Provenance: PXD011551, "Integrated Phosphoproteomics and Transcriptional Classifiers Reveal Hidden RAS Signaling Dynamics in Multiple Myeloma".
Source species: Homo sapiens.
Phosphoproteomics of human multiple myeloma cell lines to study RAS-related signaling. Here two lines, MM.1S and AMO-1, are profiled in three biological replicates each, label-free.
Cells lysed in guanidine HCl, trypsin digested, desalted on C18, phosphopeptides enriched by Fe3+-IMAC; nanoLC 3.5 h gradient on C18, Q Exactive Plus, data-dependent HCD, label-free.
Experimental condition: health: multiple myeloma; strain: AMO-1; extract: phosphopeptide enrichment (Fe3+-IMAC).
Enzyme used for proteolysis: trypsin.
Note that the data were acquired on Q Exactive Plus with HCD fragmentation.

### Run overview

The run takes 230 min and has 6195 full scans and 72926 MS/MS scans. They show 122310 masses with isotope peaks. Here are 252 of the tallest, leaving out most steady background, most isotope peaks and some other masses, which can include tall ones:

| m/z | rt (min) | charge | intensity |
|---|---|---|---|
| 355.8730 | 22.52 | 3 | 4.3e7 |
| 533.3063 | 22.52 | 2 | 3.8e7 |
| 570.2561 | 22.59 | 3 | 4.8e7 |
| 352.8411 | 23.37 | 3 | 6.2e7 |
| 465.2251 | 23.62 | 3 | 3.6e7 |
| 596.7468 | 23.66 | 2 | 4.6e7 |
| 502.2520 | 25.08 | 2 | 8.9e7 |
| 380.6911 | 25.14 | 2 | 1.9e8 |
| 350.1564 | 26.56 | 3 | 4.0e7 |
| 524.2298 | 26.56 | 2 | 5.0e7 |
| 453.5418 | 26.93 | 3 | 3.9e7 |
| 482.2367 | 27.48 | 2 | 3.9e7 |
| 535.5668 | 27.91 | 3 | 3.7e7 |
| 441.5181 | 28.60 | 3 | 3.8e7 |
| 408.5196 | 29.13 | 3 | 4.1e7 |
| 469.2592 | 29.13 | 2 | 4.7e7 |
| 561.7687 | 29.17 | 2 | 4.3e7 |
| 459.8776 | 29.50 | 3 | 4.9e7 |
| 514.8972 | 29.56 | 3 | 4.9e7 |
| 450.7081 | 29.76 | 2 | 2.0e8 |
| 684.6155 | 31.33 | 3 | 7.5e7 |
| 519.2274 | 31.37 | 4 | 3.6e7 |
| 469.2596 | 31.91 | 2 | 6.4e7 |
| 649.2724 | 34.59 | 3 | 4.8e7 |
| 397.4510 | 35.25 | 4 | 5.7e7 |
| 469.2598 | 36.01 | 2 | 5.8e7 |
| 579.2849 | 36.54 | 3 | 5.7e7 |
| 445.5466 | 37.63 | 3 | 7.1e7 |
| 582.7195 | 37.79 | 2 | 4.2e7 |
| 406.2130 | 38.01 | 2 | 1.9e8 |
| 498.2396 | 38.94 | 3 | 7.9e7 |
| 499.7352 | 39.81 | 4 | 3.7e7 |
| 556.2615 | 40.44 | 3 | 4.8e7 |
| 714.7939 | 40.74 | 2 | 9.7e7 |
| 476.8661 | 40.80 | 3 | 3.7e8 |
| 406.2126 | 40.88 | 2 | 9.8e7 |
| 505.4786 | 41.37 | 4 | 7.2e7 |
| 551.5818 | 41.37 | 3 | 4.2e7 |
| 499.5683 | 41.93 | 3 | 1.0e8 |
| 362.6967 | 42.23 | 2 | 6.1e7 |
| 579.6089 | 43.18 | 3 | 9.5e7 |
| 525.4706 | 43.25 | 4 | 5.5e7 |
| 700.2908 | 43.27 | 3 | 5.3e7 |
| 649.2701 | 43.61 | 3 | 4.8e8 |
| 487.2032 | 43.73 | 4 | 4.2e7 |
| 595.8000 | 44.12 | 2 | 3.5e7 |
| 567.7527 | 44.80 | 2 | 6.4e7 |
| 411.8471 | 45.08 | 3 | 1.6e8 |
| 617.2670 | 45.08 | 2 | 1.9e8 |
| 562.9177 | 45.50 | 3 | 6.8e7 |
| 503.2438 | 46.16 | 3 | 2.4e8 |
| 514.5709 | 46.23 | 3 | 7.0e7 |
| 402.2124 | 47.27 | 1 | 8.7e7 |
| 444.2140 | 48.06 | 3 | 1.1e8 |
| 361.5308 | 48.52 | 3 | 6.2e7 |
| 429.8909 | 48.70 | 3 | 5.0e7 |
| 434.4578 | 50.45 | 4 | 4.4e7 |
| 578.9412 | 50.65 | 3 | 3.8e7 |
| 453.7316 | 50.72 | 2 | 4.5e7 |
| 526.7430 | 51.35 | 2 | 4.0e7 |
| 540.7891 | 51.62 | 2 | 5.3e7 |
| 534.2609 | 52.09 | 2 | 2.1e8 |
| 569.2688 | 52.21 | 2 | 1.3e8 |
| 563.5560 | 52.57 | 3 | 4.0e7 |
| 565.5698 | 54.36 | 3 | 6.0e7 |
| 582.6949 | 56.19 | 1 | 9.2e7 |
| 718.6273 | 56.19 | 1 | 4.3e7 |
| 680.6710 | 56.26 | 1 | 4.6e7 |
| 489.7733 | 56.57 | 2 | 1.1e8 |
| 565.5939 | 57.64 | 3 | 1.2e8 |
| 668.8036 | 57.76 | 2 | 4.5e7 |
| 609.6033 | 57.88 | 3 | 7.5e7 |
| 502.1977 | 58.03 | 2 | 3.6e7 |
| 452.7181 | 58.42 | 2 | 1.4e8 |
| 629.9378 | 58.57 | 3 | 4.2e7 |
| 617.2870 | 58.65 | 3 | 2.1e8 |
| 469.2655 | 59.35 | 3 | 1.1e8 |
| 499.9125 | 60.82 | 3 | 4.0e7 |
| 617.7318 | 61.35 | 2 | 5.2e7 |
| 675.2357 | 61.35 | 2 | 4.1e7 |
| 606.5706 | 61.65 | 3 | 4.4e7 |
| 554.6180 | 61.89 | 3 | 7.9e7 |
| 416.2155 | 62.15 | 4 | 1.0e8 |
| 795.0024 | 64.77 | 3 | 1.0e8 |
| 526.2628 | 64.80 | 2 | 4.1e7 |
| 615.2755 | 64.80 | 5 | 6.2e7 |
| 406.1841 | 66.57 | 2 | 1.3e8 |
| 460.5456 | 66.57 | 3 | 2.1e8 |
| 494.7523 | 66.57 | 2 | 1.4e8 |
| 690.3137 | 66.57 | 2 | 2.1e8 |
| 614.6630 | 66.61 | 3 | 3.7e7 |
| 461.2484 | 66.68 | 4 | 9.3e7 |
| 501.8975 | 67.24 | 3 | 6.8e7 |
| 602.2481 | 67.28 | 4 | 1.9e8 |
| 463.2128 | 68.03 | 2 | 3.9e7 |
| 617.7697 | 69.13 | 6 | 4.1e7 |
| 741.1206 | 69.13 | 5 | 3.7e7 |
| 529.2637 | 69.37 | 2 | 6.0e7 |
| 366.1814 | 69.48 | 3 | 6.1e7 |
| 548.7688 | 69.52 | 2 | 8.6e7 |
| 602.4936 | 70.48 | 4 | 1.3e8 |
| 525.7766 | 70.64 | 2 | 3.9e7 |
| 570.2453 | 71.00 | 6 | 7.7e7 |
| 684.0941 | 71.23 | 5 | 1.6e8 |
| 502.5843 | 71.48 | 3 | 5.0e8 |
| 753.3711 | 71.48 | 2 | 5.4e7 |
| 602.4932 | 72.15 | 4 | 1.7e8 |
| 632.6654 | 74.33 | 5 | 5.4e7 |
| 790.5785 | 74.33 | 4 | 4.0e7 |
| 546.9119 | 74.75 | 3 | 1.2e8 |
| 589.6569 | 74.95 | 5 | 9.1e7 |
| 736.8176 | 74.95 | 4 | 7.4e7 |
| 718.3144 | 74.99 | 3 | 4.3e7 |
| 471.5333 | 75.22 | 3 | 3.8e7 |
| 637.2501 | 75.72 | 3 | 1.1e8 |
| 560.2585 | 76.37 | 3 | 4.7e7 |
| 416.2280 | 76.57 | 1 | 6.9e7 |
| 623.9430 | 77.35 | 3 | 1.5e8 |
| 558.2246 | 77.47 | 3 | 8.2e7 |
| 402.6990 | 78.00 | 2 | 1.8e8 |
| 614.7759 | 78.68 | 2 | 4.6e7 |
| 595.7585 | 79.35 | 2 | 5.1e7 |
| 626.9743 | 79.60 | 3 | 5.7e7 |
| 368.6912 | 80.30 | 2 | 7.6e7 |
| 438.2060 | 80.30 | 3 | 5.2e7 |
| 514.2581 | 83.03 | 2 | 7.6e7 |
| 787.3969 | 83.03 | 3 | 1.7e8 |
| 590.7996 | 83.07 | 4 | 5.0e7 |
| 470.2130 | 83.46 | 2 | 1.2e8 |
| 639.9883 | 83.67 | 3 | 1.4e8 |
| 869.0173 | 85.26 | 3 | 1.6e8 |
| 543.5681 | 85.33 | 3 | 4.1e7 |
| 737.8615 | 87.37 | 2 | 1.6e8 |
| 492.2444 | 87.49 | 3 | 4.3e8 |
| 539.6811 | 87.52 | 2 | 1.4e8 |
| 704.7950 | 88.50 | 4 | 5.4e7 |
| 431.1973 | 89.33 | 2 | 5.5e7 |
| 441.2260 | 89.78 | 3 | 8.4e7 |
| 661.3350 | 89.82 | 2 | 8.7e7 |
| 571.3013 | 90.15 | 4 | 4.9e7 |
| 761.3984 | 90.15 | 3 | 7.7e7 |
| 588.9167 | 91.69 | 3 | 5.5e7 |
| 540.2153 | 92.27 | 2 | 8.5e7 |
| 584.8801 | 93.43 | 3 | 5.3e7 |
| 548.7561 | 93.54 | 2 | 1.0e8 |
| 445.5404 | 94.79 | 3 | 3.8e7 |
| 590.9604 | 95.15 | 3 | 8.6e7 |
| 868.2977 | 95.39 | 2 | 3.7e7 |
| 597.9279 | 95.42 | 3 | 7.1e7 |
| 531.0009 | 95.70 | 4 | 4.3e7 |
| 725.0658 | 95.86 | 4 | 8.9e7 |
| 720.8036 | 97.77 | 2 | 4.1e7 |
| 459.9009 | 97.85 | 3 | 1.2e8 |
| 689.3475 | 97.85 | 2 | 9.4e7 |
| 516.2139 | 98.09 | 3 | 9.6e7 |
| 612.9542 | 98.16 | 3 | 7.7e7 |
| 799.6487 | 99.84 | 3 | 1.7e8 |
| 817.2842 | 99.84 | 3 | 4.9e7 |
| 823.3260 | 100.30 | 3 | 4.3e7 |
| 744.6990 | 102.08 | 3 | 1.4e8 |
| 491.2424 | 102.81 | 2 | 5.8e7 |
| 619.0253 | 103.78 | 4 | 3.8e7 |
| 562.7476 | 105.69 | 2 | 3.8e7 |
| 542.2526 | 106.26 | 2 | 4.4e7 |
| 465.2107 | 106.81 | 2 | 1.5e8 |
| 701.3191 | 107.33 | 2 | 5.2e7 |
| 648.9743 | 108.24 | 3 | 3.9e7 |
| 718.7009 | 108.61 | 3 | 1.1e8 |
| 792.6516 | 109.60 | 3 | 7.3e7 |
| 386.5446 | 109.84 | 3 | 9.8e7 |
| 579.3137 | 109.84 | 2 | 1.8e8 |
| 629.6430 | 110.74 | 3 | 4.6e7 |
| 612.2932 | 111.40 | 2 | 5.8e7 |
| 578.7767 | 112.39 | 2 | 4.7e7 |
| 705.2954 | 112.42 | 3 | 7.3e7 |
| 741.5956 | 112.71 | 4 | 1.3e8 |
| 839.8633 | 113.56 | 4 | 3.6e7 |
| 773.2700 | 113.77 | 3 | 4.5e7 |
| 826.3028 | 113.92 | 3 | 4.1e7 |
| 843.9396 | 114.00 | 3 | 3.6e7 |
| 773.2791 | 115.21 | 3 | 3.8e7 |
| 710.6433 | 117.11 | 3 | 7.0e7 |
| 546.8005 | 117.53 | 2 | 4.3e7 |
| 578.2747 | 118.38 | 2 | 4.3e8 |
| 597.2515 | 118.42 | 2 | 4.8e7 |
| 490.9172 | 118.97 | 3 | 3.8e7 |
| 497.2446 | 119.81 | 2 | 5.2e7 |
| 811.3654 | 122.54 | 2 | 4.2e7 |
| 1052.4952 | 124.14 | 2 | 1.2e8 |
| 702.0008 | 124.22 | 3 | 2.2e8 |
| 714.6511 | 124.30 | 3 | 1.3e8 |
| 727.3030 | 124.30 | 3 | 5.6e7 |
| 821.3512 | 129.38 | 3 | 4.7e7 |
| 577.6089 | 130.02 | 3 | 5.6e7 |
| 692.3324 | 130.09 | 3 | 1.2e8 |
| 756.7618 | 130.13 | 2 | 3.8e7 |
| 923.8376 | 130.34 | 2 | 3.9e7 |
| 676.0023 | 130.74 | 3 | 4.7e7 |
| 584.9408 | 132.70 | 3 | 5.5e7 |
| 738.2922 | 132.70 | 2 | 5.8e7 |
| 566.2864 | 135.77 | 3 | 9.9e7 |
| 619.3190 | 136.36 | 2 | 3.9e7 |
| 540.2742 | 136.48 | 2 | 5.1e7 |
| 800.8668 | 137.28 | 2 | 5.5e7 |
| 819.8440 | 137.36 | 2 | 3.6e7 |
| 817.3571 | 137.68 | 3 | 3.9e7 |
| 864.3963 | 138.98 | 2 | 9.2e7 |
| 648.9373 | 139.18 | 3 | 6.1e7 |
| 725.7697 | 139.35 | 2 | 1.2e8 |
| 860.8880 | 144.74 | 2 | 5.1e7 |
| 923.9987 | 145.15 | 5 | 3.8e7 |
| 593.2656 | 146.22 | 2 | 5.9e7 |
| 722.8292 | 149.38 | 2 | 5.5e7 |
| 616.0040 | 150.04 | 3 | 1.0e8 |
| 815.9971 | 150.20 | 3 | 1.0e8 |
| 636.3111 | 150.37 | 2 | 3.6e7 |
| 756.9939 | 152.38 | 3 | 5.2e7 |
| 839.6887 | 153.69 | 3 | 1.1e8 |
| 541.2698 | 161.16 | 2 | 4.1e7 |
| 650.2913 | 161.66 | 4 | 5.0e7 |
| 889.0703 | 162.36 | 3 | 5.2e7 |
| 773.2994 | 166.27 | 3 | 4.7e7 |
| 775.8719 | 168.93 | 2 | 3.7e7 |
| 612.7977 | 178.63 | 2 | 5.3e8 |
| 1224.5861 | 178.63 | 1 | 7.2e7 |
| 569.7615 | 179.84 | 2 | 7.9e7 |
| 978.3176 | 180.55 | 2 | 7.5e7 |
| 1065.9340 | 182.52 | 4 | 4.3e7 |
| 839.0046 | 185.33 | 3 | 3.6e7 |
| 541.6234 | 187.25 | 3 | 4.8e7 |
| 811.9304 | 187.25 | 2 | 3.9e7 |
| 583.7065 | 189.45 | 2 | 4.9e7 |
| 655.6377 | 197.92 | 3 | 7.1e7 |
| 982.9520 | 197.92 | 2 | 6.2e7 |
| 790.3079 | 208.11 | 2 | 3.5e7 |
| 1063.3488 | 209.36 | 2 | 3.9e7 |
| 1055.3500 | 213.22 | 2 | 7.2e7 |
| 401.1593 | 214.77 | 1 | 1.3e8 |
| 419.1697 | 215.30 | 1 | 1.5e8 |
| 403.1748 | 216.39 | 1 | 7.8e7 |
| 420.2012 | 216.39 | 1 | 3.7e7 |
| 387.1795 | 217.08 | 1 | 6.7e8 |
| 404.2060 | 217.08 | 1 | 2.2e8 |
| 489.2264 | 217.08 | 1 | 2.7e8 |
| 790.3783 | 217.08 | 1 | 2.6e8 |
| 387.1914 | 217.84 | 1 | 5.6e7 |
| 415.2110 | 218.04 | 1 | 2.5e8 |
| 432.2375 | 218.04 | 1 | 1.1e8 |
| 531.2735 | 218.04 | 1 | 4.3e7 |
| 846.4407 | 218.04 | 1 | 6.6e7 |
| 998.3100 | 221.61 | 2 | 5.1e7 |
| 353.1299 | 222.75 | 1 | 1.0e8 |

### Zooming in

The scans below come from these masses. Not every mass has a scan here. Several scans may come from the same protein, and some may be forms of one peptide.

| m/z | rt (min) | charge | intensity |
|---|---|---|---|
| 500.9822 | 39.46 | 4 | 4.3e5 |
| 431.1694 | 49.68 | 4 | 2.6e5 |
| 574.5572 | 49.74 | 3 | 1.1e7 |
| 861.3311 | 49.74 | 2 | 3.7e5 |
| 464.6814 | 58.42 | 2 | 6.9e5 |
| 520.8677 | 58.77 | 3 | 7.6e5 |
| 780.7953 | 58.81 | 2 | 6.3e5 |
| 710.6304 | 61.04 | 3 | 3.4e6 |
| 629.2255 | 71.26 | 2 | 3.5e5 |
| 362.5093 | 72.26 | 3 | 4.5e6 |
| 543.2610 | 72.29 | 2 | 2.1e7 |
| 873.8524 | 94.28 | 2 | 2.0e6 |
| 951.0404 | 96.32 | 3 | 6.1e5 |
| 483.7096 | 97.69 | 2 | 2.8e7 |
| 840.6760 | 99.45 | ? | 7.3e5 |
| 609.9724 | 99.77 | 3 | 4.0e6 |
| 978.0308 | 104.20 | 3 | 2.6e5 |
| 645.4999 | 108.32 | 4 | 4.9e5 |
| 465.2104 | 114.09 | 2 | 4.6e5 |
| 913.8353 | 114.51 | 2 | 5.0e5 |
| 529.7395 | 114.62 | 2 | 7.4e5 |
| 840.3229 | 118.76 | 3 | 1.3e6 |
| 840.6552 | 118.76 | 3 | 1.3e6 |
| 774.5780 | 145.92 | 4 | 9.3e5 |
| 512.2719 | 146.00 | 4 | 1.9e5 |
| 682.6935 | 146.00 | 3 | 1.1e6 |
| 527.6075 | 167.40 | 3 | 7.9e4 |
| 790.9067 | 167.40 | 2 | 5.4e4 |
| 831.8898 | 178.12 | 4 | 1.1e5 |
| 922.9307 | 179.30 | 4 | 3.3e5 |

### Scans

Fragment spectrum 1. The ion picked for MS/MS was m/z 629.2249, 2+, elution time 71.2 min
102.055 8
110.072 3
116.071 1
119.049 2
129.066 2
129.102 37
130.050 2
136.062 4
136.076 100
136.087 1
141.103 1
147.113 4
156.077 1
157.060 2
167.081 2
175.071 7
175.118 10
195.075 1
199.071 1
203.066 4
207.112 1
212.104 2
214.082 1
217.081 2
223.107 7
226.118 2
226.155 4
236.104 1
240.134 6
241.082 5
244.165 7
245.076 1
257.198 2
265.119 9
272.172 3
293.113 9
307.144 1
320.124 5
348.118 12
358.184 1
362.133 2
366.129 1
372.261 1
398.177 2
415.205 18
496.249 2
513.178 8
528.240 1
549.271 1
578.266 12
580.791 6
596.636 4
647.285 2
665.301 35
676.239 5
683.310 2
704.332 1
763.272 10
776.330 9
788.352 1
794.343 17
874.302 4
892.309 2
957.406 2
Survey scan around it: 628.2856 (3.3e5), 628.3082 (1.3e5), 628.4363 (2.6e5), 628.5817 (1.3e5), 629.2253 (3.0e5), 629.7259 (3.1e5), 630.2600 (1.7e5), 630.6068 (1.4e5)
Ranking:
* DSYESYGNS(ph)R	99%
Assigned peaks: 175.118 = y1 +R, 513.178 = y4 +GNS(ph), 676.239 = y5 +Y, 763.272 = y6 +S, 892.309 = y7 +E, 203.066 = b2 +DS, 366.129 = b3 +Y, 358.184 = y3-H3PO4, 415.205 = y4-H3PO4, 578.266 = y5-H3PO4, 665.301 = y6-H3PO4, 794.343 = y7-H3PO4, 874.302 = y7-H2O, 957.406 = y8-H3PO4, 348.118 = b3-H2O, 175.071 = a2, 199.071 = internal ES-H2O, 217.081 = internal ES, 265.119 = internal YE-CO, 293.113 = internal YE, 102.055 = Imm-E, 136.076 = Imm-Y

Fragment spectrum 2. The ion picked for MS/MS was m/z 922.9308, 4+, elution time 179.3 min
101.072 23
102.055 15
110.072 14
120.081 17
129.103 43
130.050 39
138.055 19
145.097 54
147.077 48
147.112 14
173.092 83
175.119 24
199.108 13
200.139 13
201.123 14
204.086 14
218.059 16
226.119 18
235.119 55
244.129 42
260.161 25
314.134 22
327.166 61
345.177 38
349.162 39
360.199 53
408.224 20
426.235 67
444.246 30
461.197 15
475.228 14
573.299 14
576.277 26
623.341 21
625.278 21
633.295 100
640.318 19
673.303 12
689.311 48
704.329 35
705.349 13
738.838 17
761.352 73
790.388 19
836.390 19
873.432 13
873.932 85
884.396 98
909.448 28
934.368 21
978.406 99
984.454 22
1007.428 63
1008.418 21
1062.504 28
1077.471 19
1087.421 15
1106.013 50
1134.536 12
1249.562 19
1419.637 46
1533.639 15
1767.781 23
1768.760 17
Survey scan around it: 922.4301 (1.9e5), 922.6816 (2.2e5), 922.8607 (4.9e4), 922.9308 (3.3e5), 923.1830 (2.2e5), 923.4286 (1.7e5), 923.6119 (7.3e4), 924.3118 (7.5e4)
Ranking:
* TAATVFSKS(ph)FEQVSGVTVPHNPSSAVGC(cam)GAGTDANR via the M+2 peak	70%
* TAATVFS(ph)KSFEQVSGVTVPHNPSSAVGC(cam)GAGTDANR via the M+2 peak	30%
The peaks do not settle the modification site.
Assigned peaks (best match): 175.119 = y1 +R, 360.199 = y3 +AN, 475.228 = y4 +D, 576.277 = y5 +T, 633.295 = y6 +G, 704.329 = y7 +A, 761.352 = y8 +G, 461.197 = y9++ +C(cam), 978.406 = y10 +G, 1077.471 = y11 +V, 1419.637 = y15, 1767.781 = y18 +PHN, 884.396 = y18++, 984.454 = y20++ +TV, 1062.504 = y22++ +GV, 1106.013 = y23++ +S, 173.092 = b2 +TA, 244.129 = b3 +A, 345.177 = b4 +T, 444.246 = b5 +V, 1249.562 = b11, 625.278 = b11++, 689.311 = b12++ +Q, 738.838 = b13++ +V, 1134.536 = b21++, 226.119 = b3-H2O, 327.166 = b4-H2O, 426.235 = b5-H2O, 573.299 = b6-H2O, 640.318 = b12-H3PO4++, 145.097 = a2, 201.123 = internal TV, 218.059 = internal GC(cam), 235.119 = internal PH, 349.162 = internal PHN, 101.072 = Imm-Q, 102.055 = Imm-E, 110.072 = Imm-H, 120.081 = Imm-F

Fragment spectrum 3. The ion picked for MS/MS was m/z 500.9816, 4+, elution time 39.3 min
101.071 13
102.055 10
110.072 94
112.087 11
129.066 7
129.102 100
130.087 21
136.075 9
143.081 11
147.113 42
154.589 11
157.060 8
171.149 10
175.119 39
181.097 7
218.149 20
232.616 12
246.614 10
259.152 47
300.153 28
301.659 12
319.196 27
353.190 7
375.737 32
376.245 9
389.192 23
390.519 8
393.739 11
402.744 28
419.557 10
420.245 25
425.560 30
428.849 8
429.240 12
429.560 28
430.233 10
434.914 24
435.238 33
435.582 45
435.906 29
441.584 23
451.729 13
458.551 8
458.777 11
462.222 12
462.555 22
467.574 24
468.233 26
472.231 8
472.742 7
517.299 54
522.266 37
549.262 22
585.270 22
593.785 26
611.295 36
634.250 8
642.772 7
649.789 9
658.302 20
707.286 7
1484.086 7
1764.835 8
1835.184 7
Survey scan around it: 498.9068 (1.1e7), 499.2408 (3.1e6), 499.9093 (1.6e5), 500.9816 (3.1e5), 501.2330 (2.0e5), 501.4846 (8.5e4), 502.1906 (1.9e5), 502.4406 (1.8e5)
Ranking:
* KSHSS(ph)PSLHQDEAPTTAK	60%
* KSHS(ph)SPSLHQDEAPTTAK	20%
* KSHSSPS(ph)LHQDEAPTTAK	15%
The peaks do not settle the modification site.
Assigned peaks (best match): 147.113 = y1 +K, 218.149 = y2 +A, 319.196 = y3 +T, 420.245 = y4 +T, 517.299 = y5 +P, 259.152 = y5++, 549.262 = y10++, 353.190 = b3 +KSH, 642.772 = b11++, 428.849 = b11+++, 707.286 = b12++ +E, 129.102 = y1-H2O, 130.087 = y1-NH3, 593.785 = b11-H3PO4++, 634.250 = b11-NH3++, 658.302 = b12-H3PO4++, 300.153 = internal PTT, 101.071 = Imm-Q, 102.055 = Imm-E, 110.072 = Imm-H

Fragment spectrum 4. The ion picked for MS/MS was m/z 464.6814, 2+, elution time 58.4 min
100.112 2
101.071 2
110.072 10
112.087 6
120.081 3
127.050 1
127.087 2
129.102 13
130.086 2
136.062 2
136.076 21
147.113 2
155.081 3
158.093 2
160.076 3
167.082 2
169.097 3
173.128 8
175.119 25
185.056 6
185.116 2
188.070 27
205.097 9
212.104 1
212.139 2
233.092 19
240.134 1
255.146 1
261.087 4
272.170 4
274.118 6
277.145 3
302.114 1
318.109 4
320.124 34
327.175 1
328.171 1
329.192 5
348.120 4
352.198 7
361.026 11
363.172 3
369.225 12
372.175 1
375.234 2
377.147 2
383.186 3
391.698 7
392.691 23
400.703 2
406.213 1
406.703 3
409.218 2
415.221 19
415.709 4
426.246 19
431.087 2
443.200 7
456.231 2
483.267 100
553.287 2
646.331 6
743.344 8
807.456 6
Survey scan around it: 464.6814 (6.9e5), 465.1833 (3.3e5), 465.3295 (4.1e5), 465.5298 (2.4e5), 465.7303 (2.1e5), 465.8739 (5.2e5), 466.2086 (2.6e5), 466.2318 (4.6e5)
Ranking:
* DS(ph)YGGPPR	99%
Assigned peaks: 175.119 = y1 +R, 272.170 = y2 +P, 369.225 = y3 +P, 426.246 = y4 +G, 483.267 = y5 +G, 646.331 = y6 +Y, 158.093 = y1-NH3, 255.146 = y2-NH3, 352.198 = y3-NH3, 409.218 = y4-NH3, 185.056 = b2-H3PO4, 348.120 = b3-H3PO4, 127.087 = internal GP-CO, 155.081 = internal GP, 212.104 = internal GGP, 112.087 = Imm-R-NH3, 136.076 = Imm-Y

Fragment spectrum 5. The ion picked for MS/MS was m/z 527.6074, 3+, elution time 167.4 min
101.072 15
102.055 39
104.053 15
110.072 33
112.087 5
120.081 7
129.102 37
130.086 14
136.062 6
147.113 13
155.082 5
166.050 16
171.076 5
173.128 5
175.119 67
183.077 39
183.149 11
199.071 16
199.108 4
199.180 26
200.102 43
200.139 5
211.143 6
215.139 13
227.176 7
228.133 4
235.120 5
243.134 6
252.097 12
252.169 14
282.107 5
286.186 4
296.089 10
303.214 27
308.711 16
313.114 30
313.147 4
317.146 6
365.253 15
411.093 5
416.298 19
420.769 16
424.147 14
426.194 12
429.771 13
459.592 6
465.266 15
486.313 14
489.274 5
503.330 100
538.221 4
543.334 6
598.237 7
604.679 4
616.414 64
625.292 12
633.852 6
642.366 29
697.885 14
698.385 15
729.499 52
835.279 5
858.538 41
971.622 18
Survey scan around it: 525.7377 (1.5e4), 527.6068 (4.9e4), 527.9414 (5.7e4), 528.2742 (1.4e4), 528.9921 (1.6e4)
Ranking:
* AQS(ph)ENLELLSLKR	99%
Assigned peaks: 175.119 = y1 +R, 303.214 = y2 +K, 416.298 = y3 +L, 503.330 = y4 +S, 252.169 = y4++, 616.414 = y5 +L, 308.711 = y5++, 729.499 = y6 +L, 365.253 = y6++, 858.538 = y7 +E, 429.771 = y7++, 971.622 = y8 +L, 486.313 = y8++, 543.334 = y9++ +N, 200.102 = b2 +AQ, 286.186 = y2-NH3, 200.139 = y3-NH3++, 420.769 = y7-H2O++, 642.366 = y11-H3PO4++, 183.077 = b2-NH3, 625.292 = b6-H3PO4, 835.279 = b7-NH3, 199.180 = internal LL-CO, 215.139 = internal LE-CO, 227.176 = internal LL, 228.133 = internal NL, 243.134 = internal LE, 411.093 = internal S(ph)EN, 101.072 = Imm-Q, 102.055 = Imm-E, 112.087 = Imm-R-NH3

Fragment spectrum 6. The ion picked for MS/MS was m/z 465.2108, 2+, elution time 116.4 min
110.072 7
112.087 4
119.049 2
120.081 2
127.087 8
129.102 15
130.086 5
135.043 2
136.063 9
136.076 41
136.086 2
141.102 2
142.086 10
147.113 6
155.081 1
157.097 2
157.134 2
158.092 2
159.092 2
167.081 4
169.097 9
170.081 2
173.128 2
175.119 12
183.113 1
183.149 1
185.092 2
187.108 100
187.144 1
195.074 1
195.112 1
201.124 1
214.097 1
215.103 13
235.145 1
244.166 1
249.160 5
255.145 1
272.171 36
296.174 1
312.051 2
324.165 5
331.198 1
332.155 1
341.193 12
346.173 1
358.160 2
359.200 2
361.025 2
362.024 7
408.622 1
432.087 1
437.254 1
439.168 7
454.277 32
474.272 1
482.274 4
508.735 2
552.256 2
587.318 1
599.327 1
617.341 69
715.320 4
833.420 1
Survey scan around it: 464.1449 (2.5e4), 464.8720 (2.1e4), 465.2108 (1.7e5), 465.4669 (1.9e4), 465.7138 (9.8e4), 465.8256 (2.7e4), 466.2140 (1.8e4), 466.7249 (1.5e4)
Ranking:
* DVYLS(ph)PR	99%
Assigned peaks: 175.119 = y1 +R, 272.171 = y2 +P, 439.168 = y3 +S(ph), 552.256 = y4 +L, 715.320 = y5 +Y, 358.160 = y5++, 215.103 = b2 +DV, 158.092 = y1-NH3, 255.145 = y2-NH3, 341.193 = y3-H3PO4, 454.277 = y4-H3PO4, 617.341 = y5-H3PO4, 187.108 = a2, 112.087 = Imm-R-NH3, 136.076 = Imm-Y

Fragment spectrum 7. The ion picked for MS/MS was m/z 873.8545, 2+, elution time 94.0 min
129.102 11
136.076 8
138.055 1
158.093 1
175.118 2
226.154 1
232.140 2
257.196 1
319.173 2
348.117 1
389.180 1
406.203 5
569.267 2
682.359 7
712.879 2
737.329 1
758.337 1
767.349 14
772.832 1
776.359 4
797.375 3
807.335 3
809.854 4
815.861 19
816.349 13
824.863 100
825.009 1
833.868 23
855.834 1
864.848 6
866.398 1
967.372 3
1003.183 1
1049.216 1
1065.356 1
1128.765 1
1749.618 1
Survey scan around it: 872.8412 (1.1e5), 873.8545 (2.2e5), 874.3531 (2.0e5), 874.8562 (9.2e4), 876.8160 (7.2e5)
Ranking:
* DSYSSSRS(ph)DLYSSGR	50%
* DSYSSS(ph)RSDLYSSGR	20%
* DSYSS(ph)SRSDLYSSGR	15%
* DSYS(ph)SSRSDLYSSGR	15%
The peaks do not settle the modification site.
Assigned peaks (best match): 175.118 = y1 +R, 232.140 = y2 +G, 319.173 = y3 +S, 406.203 = y4 +S, 569.267 = y5 +Y, 682.359 = y6 +L, 797.375 = y7 +D, 772.832 = y13++, 816.349 = y14++ +S, 1065.356 = b9, 158.093 = y1-NH3, 389.180 = y4-NH3, 866.398 = y8-H3PO4, 767.349 = y14-H3PO4++, 807.335 = y14-H2O++, 348.117 = b3-H2O, 967.372 = b9-H3PO4, 824.863 = prec-H3PO4++, 864.848 = prec-H2O++, 136.076 = Imm-Y

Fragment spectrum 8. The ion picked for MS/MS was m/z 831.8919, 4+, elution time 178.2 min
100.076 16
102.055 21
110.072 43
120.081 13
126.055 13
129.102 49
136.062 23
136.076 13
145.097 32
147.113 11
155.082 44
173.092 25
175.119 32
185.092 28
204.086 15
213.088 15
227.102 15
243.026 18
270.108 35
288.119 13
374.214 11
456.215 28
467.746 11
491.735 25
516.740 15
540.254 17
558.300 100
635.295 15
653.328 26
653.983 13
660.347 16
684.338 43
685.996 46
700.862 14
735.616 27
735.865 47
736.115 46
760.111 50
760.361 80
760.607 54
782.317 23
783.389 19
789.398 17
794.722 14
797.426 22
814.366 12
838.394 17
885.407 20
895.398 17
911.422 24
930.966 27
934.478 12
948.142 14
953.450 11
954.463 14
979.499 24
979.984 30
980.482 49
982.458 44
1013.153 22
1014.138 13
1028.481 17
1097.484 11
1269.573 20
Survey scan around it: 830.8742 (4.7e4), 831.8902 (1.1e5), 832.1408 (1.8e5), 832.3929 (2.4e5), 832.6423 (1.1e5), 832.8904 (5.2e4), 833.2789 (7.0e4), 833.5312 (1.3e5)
Ranking:
* ATDPPESTRQDAPPWGSGVELTHLGS(ph)PSAQR	90%
Assigned peaks: 175.119 = y1 +R, 374.214 = y3 +AQ, 558.300 = y5 +PS, 782.317 = y7 +GS(ph), 895.398 = y8 +L, 516.740 = y9++ +H, 540.254 = y15+++, 838.394 = y16++ +G, 1028.481 = y19++ +PPW, 685.996 = y19+++, 1013.153 = y28+++, 760.111 = y28++++, 173.092 = b2 +AT, 288.119 = b3 +D, 1269.573 = b12, 635.295 = b12++, 684.338 = y7-H3PO4, 797.426 = y8-H3PO4, 934.478 = y9-H3PO4, 467.746 = y9-H3PO4++, 789.398 = y16-H3PO4++, 930.966 = y18-H3PO4++, 979.499 = y19-H3PO4++, 155.082 = b2-H2O, 270.108 = b3-H2O, 145.097 = a2, 185.092 = internal PS, 213.088 = internal DP, 227.102 = internal PE, 102.055 = Imm-E, 110.072 = Imm-H, 760.361 = y28++++ isotope, 760.607 = y28++++ 2nd isotope

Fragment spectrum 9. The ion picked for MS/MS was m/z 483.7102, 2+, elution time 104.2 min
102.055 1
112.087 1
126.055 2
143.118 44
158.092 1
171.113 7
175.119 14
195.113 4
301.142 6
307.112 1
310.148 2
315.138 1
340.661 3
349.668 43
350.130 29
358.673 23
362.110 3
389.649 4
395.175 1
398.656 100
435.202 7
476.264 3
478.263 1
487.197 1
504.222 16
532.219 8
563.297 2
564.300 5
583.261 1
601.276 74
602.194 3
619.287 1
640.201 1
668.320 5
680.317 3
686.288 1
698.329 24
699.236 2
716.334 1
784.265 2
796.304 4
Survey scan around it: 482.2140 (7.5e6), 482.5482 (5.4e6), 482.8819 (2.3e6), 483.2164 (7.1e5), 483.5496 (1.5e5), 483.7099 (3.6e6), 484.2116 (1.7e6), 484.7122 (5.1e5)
Ranking:
* GLPPS(ph)MER	99%
Assigned peaks: 175.119 = y1 +R, 435.202 = y3 +ME, 602.194 = y4 +S(ph), 350.130 = y5++ +P, 796.304 = y6 +P, 398.656 = y6++, 171.113 = b2 +GL, 532.219 = b5 +PPS(ph), 158.092 = y1-NH3, 504.222 = y4-H3PO4, 601.276 = y5-H3PO4, 301.142 = y5-H3PO4++, 698.329 = y6-H3PO4, 349.668 = y6-H3PO4++, 389.649 = y6-H2O++, 143.118 = a2, 195.113 = internal PP, 362.110 = internal PPS(ph), 102.055 = Imm-E, 112.087 = Imm-R-NH3

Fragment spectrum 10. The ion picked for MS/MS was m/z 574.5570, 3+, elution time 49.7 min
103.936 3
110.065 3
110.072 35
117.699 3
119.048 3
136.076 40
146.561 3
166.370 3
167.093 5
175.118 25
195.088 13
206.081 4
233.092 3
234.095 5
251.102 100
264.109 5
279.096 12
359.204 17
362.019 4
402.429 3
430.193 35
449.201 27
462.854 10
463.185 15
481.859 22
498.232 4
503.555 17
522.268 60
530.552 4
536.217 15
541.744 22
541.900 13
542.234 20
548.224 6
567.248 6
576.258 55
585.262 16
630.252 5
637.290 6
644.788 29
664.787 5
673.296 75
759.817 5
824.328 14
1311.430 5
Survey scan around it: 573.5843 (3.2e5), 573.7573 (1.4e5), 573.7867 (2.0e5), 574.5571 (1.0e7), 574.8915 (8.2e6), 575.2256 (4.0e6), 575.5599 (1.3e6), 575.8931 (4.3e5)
Ranking:
* DYGHS(ph)SSRDDYPSR	95%
Assigned peaks: 175.118 = y1 +R, 359.204 = y3 +PS, 522.268 = y4 +Y, 637.290 = y5 +D, 498.232 = y8++ +SRD, 541.744 = y9++ +S, 462.854 = y11+++ +HS(ph), 481.859 = y12+++ +G, 279.096 = b2 +DY, 576.258 = y10-H3PO4++, 644.788 = y11-H3PO4++, 673.296 = y12-H3PO4++, 251.102 = a2, 541.900 = prec-H3PO4+++, 167.093 = internal GH-CO, 195.088 = internal GH, 110.072 = Imm-H, 136.076 = Imm-Y, 463.185 = y11+++ isotope, 542.234 = prec-H3PO4+++ isotope

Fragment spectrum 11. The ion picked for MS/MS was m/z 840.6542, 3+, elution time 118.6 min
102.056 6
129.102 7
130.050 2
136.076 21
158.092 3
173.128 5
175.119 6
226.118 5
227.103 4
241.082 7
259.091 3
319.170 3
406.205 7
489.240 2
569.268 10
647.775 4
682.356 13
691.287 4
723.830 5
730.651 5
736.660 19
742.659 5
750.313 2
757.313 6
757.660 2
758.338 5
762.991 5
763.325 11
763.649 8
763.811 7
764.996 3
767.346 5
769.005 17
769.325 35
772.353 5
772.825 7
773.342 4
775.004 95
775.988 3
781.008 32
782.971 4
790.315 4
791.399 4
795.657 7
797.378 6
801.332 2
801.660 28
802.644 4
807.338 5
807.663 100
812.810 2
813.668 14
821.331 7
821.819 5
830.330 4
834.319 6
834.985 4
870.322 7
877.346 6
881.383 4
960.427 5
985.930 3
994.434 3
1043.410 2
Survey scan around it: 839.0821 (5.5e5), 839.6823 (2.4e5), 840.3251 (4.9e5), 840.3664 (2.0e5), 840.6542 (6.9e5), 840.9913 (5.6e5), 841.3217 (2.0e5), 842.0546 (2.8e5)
Ranking:
* DGYGGS(ph)RDSYSSSRS(ph)DLYSSGR via the M+1 peak	25%
* DGYGGS(ph)RDSYSS(ph)SRSDLYSSGR via the M+1 peak	15%
* DGYGGSRDS(ph)YSSSRS(ph)DLYSSGR via the M+1 peak	15%
* DGYGGS(ph)RDSYSSS(ph)RSDLYSSGR via the M+1 peak	15%
* something unlisted	30%
The peaks do not settle the modification site.
Assigned peaks (best match): 175.119 = y1 +R, 319.170 = y3 +SG, 406.205 = y4 +S, 569.268 = y5 +Y, 682.356 = y6 +L, 797.378 = y7 +D, 647.775 = y11++, 691.287 = y12++ +S, 772.825 = y13++ +Y, 782.971 = y20+++, 158.092 = y1-NH3, 723.830 = y13-H3PO4++, 763.811 = y13-H2O++, 767.346 = y14-H3PO4++, 807.338 = y14-H2O++, 790.315 = b8-H3PO4, 877.346 = b9-H3PO4, 812.810 = b15-H3PO4++, 870.322 = b16-H3PO4++, 807.663 = prec-H3PO4+++, 834.319 = prec-H2O+++, 136.076 = Imm-Y

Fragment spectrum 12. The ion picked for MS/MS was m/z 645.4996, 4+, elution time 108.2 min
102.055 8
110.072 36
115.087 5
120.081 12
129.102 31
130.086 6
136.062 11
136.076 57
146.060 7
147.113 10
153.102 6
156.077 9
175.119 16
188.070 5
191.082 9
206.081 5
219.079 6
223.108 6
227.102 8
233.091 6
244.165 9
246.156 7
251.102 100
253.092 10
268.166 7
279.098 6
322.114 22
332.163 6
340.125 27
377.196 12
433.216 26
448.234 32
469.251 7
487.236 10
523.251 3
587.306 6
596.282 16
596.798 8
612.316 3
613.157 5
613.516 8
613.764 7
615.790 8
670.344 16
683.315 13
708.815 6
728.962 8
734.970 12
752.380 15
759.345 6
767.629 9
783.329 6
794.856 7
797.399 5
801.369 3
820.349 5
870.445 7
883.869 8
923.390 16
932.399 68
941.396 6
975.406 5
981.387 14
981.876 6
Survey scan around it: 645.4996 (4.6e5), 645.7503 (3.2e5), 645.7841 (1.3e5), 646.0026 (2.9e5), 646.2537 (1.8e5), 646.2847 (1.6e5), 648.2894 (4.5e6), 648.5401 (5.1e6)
Ranking:
* DYSDHPSGGSYRDS(ph)YESYGNSR	40%
* DYSDHPSGGS(ph)YRDSYESYGNSR	30%
* DYSDHPS(ph)GGSYRDSYESYGNSR	15%
The peaks do not settle the modification site.
Assigned peaks (best match): 175.119 = y1 +R, 433.216 = y4 +GNS, 596.282 = y5 +Y, 683.315 = y6 +S, 975.406 = y8 +YE, 981.387 = y17++, 767.629 = y20+++ +SDH, 279.098 = b2 +DY, 783.329 = y13-H3PO4++, 883.869 = y16-H3PO4++, 932.399 = y17-H3PO4++, 251.102 = a2, 253.092 = internal DH, 322.114 = internal SDH-H2O, 340.125 = internal SDH, 102.055 = Imm-E, 110.072 = Imm-H, 136.076 = Imm-Y

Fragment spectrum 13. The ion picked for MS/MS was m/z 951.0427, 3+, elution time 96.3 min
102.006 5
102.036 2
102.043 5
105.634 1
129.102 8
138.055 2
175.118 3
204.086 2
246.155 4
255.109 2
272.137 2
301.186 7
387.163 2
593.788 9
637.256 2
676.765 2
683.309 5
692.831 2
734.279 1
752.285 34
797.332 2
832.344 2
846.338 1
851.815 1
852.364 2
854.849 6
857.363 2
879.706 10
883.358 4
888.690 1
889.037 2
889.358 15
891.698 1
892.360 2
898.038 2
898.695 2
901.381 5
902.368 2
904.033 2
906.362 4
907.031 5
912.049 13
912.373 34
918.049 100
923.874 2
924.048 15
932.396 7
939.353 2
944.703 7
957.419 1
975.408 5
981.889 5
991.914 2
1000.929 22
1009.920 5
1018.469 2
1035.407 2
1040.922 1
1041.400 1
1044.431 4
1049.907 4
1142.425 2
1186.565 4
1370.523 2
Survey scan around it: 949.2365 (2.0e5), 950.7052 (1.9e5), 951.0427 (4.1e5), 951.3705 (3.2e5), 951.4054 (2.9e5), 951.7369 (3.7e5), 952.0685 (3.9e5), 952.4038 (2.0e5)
Ranking:
* DRDYSDHPSGGSYRDS(ph)YESYGNSR via the M+1 peak	90%
Assigned peaks: 175.118 = y1 +R, 683.309 = y6, 975.408 = y8 +YE, 1142.425 = y9 +S(ph), 1049.907 = y18++, 272.137 = b2 +DR, 387.163 = b3 +D, 637.256 = b5 +YS, 752.285 = b6 +D, 889.358 = b7 +H, 797.332 = b14++, 854.849 = b15++ +D, 957.419 = y8-H2O, 1044.431 = y9-H3PO4, 851.815 = y14-H2O++, 932.396 = y17-H3PO4++, 1000.929 = y18-H3PO4++, 1040.922 = y18-H2O++, 1041.400 = y18-NH3++, 255.109 = b2-NH3, 734.279 = b6-H2O, 846.338 = b15-NH3++, 1035.407 = b18-H3PO4++, 918.049 = prec-H3PO4+++, 944.703 = prec-H2O+++

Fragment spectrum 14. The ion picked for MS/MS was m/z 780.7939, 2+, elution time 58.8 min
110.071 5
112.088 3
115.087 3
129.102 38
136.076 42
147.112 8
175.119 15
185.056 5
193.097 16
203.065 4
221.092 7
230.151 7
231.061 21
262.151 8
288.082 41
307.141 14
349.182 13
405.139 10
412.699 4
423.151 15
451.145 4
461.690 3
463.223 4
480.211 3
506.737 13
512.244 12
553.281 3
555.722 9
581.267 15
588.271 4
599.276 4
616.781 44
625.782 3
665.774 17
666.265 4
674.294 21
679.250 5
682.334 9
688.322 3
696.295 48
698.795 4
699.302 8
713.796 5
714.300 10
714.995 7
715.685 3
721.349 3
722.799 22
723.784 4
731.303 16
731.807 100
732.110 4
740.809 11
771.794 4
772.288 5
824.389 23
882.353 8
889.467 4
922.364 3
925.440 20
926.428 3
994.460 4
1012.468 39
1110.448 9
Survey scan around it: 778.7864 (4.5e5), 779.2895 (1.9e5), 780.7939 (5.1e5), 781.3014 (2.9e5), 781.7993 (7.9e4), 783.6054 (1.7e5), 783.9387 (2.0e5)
Ranking:
* DDGYSTKDS(ph)YSSR	99%
Assigned peaks: 175.119 = y1 +R, 262.151 = y2 +S, 349.182 = y3 +S, 512.244 = y4 +Y, 679.250 = y5 +S(ph), 922.364 = y7 +KD, 461.690 = y7++, 1110.448 = y9 +ST, 555.722 = y9++, 665.774 = y11++ +GY, 231.061 = b2 +DD, 288.082 = b3 +G, 451.145 = b4 +Y, 882.353 = b8, 581.267 = y5-H3PO4, 696.295 = y6-H3PO4, 824.389 = y7-H3PO4, 412.699 = y7-H3PO4++, 925.440 = y8-H3PO4, 463.223 = y8-H3PO4++, 1012.468 = y9-H3PO4, 506.737 = y9-H3PO4++, 588.271 = y10-H3PO4++, 616.781 = y11-H3PO4++, 674.294 = y12-H3PO4++, 203.065 = a2, 423.151 = a4, 731.807 = prec-H3PO4++, 771.794 = prec-H2O++, 772.288 = prec-NH3++, 193.097 = internal GY-CO, 221.092 = internal GY, 230.151 = internal TK, 112.088 = Imm-R-NH3, 136.076 = Imm-Y

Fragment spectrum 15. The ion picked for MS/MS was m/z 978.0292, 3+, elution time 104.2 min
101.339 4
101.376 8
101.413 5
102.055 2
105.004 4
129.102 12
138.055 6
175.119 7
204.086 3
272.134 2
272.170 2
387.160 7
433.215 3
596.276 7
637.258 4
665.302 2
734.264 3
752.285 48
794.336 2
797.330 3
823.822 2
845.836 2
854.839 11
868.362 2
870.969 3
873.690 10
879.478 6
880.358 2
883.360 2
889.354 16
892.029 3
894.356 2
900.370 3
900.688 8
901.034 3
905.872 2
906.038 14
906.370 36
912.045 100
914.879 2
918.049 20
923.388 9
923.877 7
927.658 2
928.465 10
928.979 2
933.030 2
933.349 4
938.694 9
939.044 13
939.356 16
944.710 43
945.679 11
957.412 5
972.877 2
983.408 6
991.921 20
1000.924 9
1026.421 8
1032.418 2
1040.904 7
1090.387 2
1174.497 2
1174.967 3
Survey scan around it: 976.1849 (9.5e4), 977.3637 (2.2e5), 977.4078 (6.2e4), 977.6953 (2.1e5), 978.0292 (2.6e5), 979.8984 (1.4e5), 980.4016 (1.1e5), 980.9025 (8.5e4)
Ranking:
* DRDYSDHPSGGSYRDS(ph)YES(ph)YGNSR via the M+2 peak	55%
* DRDYSDHPS(ph)GGSYRDSYES(ph)YGNSR via the M+2 peak	20%
* DRDYSDHPSGGS(ph)YRDSYES(ph)YGNSR via the M+2 peak	10%
* DRDYSDHPSGGSYRDSY(ph)ES(ph)YGNSR via the M+2 peak	5%
The peaks do not settle the modification site.
Assigned peaks (best match): 175.119 = y1 +R, 433.215 = y4 +GNS, 596.276 = y5 +Y, 272.134 = b2 +DR, 387.160 = b3 +D, 637.258 = b5 +YS, 752.285 = b6 +D, 889.354 = b7 +H, 797.330 = b14++, 854.839 = b15++ +D, 665.302 = y6-H3PO4, 794.336 = y7-H3PO4, 957.412 = y8-H3PO4, 1040.904 = y18-H3PO4++, 734.264 = b6-H2O, 845.836 = b15-H2O++, 944.710 = prec-H3PO4+++, 102.055 = Imm-E

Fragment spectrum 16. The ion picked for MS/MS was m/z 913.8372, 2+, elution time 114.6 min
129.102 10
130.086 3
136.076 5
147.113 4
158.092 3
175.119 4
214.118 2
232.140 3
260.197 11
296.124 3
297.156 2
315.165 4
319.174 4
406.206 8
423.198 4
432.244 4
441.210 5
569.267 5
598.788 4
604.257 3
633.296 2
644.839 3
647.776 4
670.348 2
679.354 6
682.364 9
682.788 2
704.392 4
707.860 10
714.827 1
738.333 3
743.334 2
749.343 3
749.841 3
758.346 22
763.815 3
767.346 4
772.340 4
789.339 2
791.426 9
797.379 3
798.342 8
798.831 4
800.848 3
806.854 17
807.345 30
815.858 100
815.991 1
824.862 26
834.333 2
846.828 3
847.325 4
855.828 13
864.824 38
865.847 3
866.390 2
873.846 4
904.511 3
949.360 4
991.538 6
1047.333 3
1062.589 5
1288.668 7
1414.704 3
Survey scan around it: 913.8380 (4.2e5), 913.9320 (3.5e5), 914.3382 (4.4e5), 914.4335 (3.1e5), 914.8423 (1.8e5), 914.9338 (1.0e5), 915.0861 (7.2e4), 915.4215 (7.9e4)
Ranking:
* DSYS(ph)SSRS(ph)DLYSSGR	50%
* DSY(ph)SSSRS(ph)DLYSSGR	15%
* DS(ph)YSSSRS(ph)DLYSSGR	10%
* DSYS(ph)SS(ph)RSDLYSSGR	10%
* something unlisted	15%
The peaks do not settle the modification site.
Assigned peaks (best match): 175.119 = y1 +R, 232.140 = y2 +G, 319.174 = y3 +S, 406.206 = y4 +S, 569.267 = y5 +Y, 797.379 = y7 +DL, 604.257 = y10++ +SRS(ph), 647.776 = y11++ +S, 158.092 = y1-NH3, 866.390 = y8-H3PO4, 598.788 = y11-H3PO4++, 763.815 = y13-H3PO4++, 807.345 = y14-H3PO4++, 847.325 = y14-H2O++, 1047.333 = b9-H3PO4, 136.076 = Imm-Y

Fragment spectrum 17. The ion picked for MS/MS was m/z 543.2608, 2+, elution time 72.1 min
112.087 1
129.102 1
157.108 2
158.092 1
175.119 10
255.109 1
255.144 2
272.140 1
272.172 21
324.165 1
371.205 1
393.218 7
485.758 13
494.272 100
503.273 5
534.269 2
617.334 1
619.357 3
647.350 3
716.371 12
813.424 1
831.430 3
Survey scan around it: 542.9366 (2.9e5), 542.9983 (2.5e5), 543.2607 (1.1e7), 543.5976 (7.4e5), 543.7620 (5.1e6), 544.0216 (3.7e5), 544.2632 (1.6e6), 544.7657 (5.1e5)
Compared with scan 6, the neutral mass is about 156.10 Da heavier. Shared peaks include that scan's y1 and y2. Moved by the same mass: scan 6's b2 to 371.205 (b3 here).
Ranking:
* RDVYLS(ph)PR	99%
Assigned peaks: 175.119 = y1 +R, 272.172 = y2 +P, 272.140 = b2 +RD, 371.205 = b3 +V, 534.269 = b4 +Y, 647.350 = b5 +L, 157.108 = y1-H2O, 158.092 = y1-NH3, 255.144 = y2-NH3, 617.334 = y5-H3PO4, 831.430 = y7-H3PO4, 255.109 = b2-NH3, 716.371 = b6-H3PO4, 813.424 = b7-H3PO4, 619.357 = a5, 494.272 = prec-H3PO4++, 112.087 = Imm-R-NH3

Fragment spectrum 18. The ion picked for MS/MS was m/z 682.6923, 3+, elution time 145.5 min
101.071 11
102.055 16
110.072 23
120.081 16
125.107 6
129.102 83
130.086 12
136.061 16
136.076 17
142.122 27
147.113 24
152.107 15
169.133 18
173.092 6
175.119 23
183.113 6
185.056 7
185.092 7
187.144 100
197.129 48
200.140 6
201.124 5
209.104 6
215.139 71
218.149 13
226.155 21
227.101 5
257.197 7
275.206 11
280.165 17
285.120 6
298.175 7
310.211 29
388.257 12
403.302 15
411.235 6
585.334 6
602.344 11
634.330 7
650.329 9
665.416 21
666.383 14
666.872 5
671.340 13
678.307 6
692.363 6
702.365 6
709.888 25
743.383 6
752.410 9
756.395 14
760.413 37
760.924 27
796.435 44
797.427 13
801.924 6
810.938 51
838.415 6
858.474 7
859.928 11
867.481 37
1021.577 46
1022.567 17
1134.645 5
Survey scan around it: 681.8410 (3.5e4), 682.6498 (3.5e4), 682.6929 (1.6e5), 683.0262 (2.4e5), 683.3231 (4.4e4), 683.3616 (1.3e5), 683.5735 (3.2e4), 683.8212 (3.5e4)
Ranking:
* LTLTTSQS(ph)LPKPSSHGLAK	90%
* LTLTTS(ph)QSLPKPSSHGLAK	5%
The peaks do not settle the modification site.
Assigned peaks (best match): 147.113 = y1 +K, 218.149 = y2 +A, 388.257 = y4 +GL, 796.435 = y8, 1021.577 = y10 +PK, 859.928 = y16++, 215.139 = b2 +LT, 129.102 = y1-H2O, 130.086 = y1-NH3, 200.140 = y2-H2O, 201.124 = y2-NH3, 602.344 = y12-H3PO4++, 709.888 = y14-H3PO4++, 760.413 = y15-H3PO4++, 810.938 = y16-H3PO4++, 867.481 = y17-H3PO4++, 197.129 = b2-H2O, 310.211 = b3-H2O, 187.144 = a2, 185.092 = internal PS, 226.155 = internal PK, 634.330 = internal PKPSSH, 101.071 = Imm-Q, 110.072 = Imm-H

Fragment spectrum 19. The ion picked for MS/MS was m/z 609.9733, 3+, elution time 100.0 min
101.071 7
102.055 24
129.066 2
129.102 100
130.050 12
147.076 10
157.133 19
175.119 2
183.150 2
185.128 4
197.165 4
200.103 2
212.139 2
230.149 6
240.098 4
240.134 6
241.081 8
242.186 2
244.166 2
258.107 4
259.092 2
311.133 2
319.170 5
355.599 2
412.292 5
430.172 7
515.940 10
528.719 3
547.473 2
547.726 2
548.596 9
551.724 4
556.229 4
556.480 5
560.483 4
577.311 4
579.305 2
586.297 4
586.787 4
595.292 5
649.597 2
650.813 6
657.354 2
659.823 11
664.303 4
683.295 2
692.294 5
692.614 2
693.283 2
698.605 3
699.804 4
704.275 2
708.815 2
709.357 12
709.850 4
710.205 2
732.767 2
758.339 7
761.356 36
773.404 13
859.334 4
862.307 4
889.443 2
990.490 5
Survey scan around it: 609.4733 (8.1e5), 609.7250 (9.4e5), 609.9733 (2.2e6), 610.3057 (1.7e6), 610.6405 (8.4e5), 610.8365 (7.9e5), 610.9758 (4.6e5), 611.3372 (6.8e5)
Ranking:
* AIKVEQATKPS(ph)FESGR	95%
Assigned peaks: 175.119 = y1 +R, 319.170 = y3 +SG, 595.292 = y5 +FE, 859.334 = y7 +PS(ph), 430.172 = y7++, 708.815 = y12++, 758.339 = y13++ +V, 548.596 = y14+++ +K, 185.128 = b2 +AI, 412.292 = b4 +KV, 664.303 = y6-H3PO4, 761.356 = y7-H3PO4, 889.443 = y8-H3PO4, 990.490 = y9-H3PO4, 659.823 = y12-H3PO4++, 699.804 = y12-H2O++, 709.357 = y13-H3PO4++, 773.404 = y14-H3PO4++, 157.133 = a2, 577.311 = prec-H3PO4+++, 101.071 = Imm-Q, 102.055 = Imm-E

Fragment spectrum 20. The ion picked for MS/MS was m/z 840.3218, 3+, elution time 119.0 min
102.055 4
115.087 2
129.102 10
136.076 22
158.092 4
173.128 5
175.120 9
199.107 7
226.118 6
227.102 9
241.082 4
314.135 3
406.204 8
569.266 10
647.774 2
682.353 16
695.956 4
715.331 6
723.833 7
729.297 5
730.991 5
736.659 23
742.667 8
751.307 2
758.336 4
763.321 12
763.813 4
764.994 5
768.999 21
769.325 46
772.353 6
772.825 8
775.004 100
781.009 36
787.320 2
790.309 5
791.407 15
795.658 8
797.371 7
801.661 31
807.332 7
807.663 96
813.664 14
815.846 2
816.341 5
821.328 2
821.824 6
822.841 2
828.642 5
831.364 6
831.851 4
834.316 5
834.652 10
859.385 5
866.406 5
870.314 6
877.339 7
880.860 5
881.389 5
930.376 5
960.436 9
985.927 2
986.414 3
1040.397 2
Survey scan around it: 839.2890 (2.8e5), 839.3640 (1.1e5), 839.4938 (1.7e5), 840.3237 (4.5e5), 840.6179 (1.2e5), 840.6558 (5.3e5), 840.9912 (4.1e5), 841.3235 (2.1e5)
Ranking:
* DGYGGS(ph)RDSYSSSRS(ph)DLYSSGR	35%
* DGYGGSRDS(ph)YSSSRS(ph)DLYSSGR	25%
* DGYGGS(ph)RDSYSSS(ph)RSDLYSSGR	10%
* DGYGGS(ph)RDSYSS(ph)SRSDLYSSGR	10%
* something unlisted	20%
The peaks do not settle the modification site.
Assigned peaks (best match): 175.120 = y1 +R, 406.204 = y4 +SSG, 569.266 = y5 +Y, 682.353 = y6 +L, 797.371 = y7 +D, 647.774 = y11++, 772.825 = y13++ +YS, 816.341 = y14++ +S, 158.092 = y1-NH3, 866.406 = y8-H3PO4, 723.833 = y13-H3PO4++, 763.813 = y13-H2O++, 807.332 = y14-H2O++, 986.414 = y17-H3PO4++, 790.309 = b8-H3PO4, 877.339 = b9-H3PO4, 1040.397 = b10-H3PO4, 729.297 = b14-H3PO4++, 870.314 = b16-H3PO4++, 807.663 = prec-H3PO4+++, 834.316 = prec-H2O+++, 834.652 = prec-NH3+++, 136.076 = Imm-Y

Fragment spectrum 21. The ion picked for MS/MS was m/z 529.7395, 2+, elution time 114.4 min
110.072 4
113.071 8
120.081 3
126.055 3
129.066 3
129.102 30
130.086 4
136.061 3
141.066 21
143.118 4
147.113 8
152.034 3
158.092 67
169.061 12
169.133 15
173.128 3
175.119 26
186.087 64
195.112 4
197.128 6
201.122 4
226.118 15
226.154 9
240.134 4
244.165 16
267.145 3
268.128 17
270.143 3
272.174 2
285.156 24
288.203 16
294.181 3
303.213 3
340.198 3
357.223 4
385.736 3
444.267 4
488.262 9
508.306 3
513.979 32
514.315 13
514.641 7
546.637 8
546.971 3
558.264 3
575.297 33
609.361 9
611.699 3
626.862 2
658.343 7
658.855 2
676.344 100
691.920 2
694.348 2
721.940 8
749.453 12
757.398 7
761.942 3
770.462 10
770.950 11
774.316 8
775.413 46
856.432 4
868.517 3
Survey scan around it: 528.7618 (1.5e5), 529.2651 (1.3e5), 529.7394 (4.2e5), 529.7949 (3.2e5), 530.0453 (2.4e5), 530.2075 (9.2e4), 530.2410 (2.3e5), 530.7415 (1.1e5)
Ranking:
* NAVTSMS(ph)IR	95%
Assigned peaks: 175.119 = y1 +R, 288.203 = y2 +I, 774.316 = y6, 186.087 = b2 +NA, 285.156 = b3 +V, 357.223 = y3-H3PO4, 488.262 = y4-H3PO4, 575.297 = y5-H3PO4, 676.344 = y6-H3PO4, 775.413 = y7-H3PO4, 169.061 = b2-NH3, 267.145 = b3-H2O, 268.128 = b3-NH3, 158.092 = a2, 173.128 = internal VT-CO, 201.122 = internal VT

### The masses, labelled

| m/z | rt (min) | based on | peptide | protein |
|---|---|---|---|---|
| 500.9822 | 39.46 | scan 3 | KSHSS(ph)PSLHQDEAPTTAK (site uncertain) | PSD4 |
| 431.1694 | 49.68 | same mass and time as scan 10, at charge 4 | DYGHS(ph)SSRDDYPSR | RBMX (or a close relative) |
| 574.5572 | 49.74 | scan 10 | DYGHS(ph)SSRDDYPSR | RBMX (or a close relative) |
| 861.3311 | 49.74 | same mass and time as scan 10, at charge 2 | DYGHS(ph)SSRDDYPSR | RBMX (or a close relative) |
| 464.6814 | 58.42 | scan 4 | DS(ph)YGGPPR | RBMX (or a close relative) |
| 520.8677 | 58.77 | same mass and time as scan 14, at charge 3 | DDGYSTKDS(ph)YSSR | RBMX (or a close relative) |
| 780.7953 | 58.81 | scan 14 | DDGYSTKDS(ph)YSSR | RBMX (or a close relative) |
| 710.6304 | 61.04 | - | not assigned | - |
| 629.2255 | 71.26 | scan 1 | DSYESYGNS(ph)R | RBMX (or a close relative) |
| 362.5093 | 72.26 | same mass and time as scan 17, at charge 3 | RDVYLS(ph)PR | RBMX (or a close relative) |
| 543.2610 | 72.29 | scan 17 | RDVYLS(ph)PR | RBMX (or a close relative) |
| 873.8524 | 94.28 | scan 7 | DSYSSSRS(ph)DLYSSGR (site uncertain) | RBMX |
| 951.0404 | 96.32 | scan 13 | DRDYSDHPSGGSYRDS(ph)YESYGNSR via the M+1 peak | RBMX (or a close relative) |
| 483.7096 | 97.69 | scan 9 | GLPPS(ph)MER | RBMX |
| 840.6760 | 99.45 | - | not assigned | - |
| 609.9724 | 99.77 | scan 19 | AIKVEQATKPS(ph)FESGR | RBMX |
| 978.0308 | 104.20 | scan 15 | DRDYSDHPSGGSYRDS(ph)YES(ph)YGNSR via the M+2 peak (site uncertain) | RBMX (or a close relative) |
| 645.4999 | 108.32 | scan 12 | DYSDHPSGGSYRDS(ph)YESYGNSR (site uncertain) | RBMX (or a close relative) |
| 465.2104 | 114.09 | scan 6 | DVYLS(ph)PR | RBMX (or a close relative) |
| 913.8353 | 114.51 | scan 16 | DSYS(ph)SSRS(ph)DLYSSGR (site uncertain) | RBMX |
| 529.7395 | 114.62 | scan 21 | NAVTSMS(ph)IR | HYCC1 |
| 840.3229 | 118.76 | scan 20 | DGYGGS(ph)RDSYSSSRS(ph)DLYSSGR (only a guess) | RBMX, if the peptide is right |
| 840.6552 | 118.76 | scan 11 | DGYGGS(ph)RDSYSSSRS(ph)DLYSSGR via the M+1 peak (only a guess) | RBMX, if the peptide is right |
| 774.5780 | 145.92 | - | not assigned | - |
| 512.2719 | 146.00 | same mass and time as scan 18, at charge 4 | LTLTTSQS(ph)LPKPSSHGLAK (site uncertain) | HYCC1 |
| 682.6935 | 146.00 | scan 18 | LTLTTSQS(ph)LPKPSSHGLAK (site uncertain) | HYCC1 |
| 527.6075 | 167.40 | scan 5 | AQS(ph)ENLELLSLKR | HYCC1 |
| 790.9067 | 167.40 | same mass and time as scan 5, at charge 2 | AQS(ph)ENLELLSLKR | HYCC1 |
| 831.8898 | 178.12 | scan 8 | ATDPPESTRQDAPPWGSGVELTHLGS(ph)PSAQR | PSD4 |
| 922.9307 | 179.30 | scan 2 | TAATVFSKS(ph)FEQVSGVTVPHNPSSAVGC(cam)GAGTDANR via the M+2 peak (site uncertain) | HYCC1 |

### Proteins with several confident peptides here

- Scans 1, 4, 6, 7, 9, 10, 12, 13, 14, 15, 16, 17 and 19: 11 peptides of RNA-binding motif protein, X chromosome (RBMX, P38159). These scans cover residues 78-93, 188-195, 203-223, 245-258, 269-292, 325-339 and 348-355 of its 391 residues. 8 of the peptides could also come from a close relative. Scans 11 and 20 may belong here too.
- Scans 2, 5, 18 and 21: 4 peptides of Hyccin (HYCC1, Q9BYI3). These scans cover residues 315-323 and 413-480 of its 521 residues.
- Scans 3 and 8: 2 peptides of PH and SEC7 domain-containing protein 4 (PSD4, Q8NDX1). These scans cover residues 93-123 and 1016-1033 of its 1056 residues.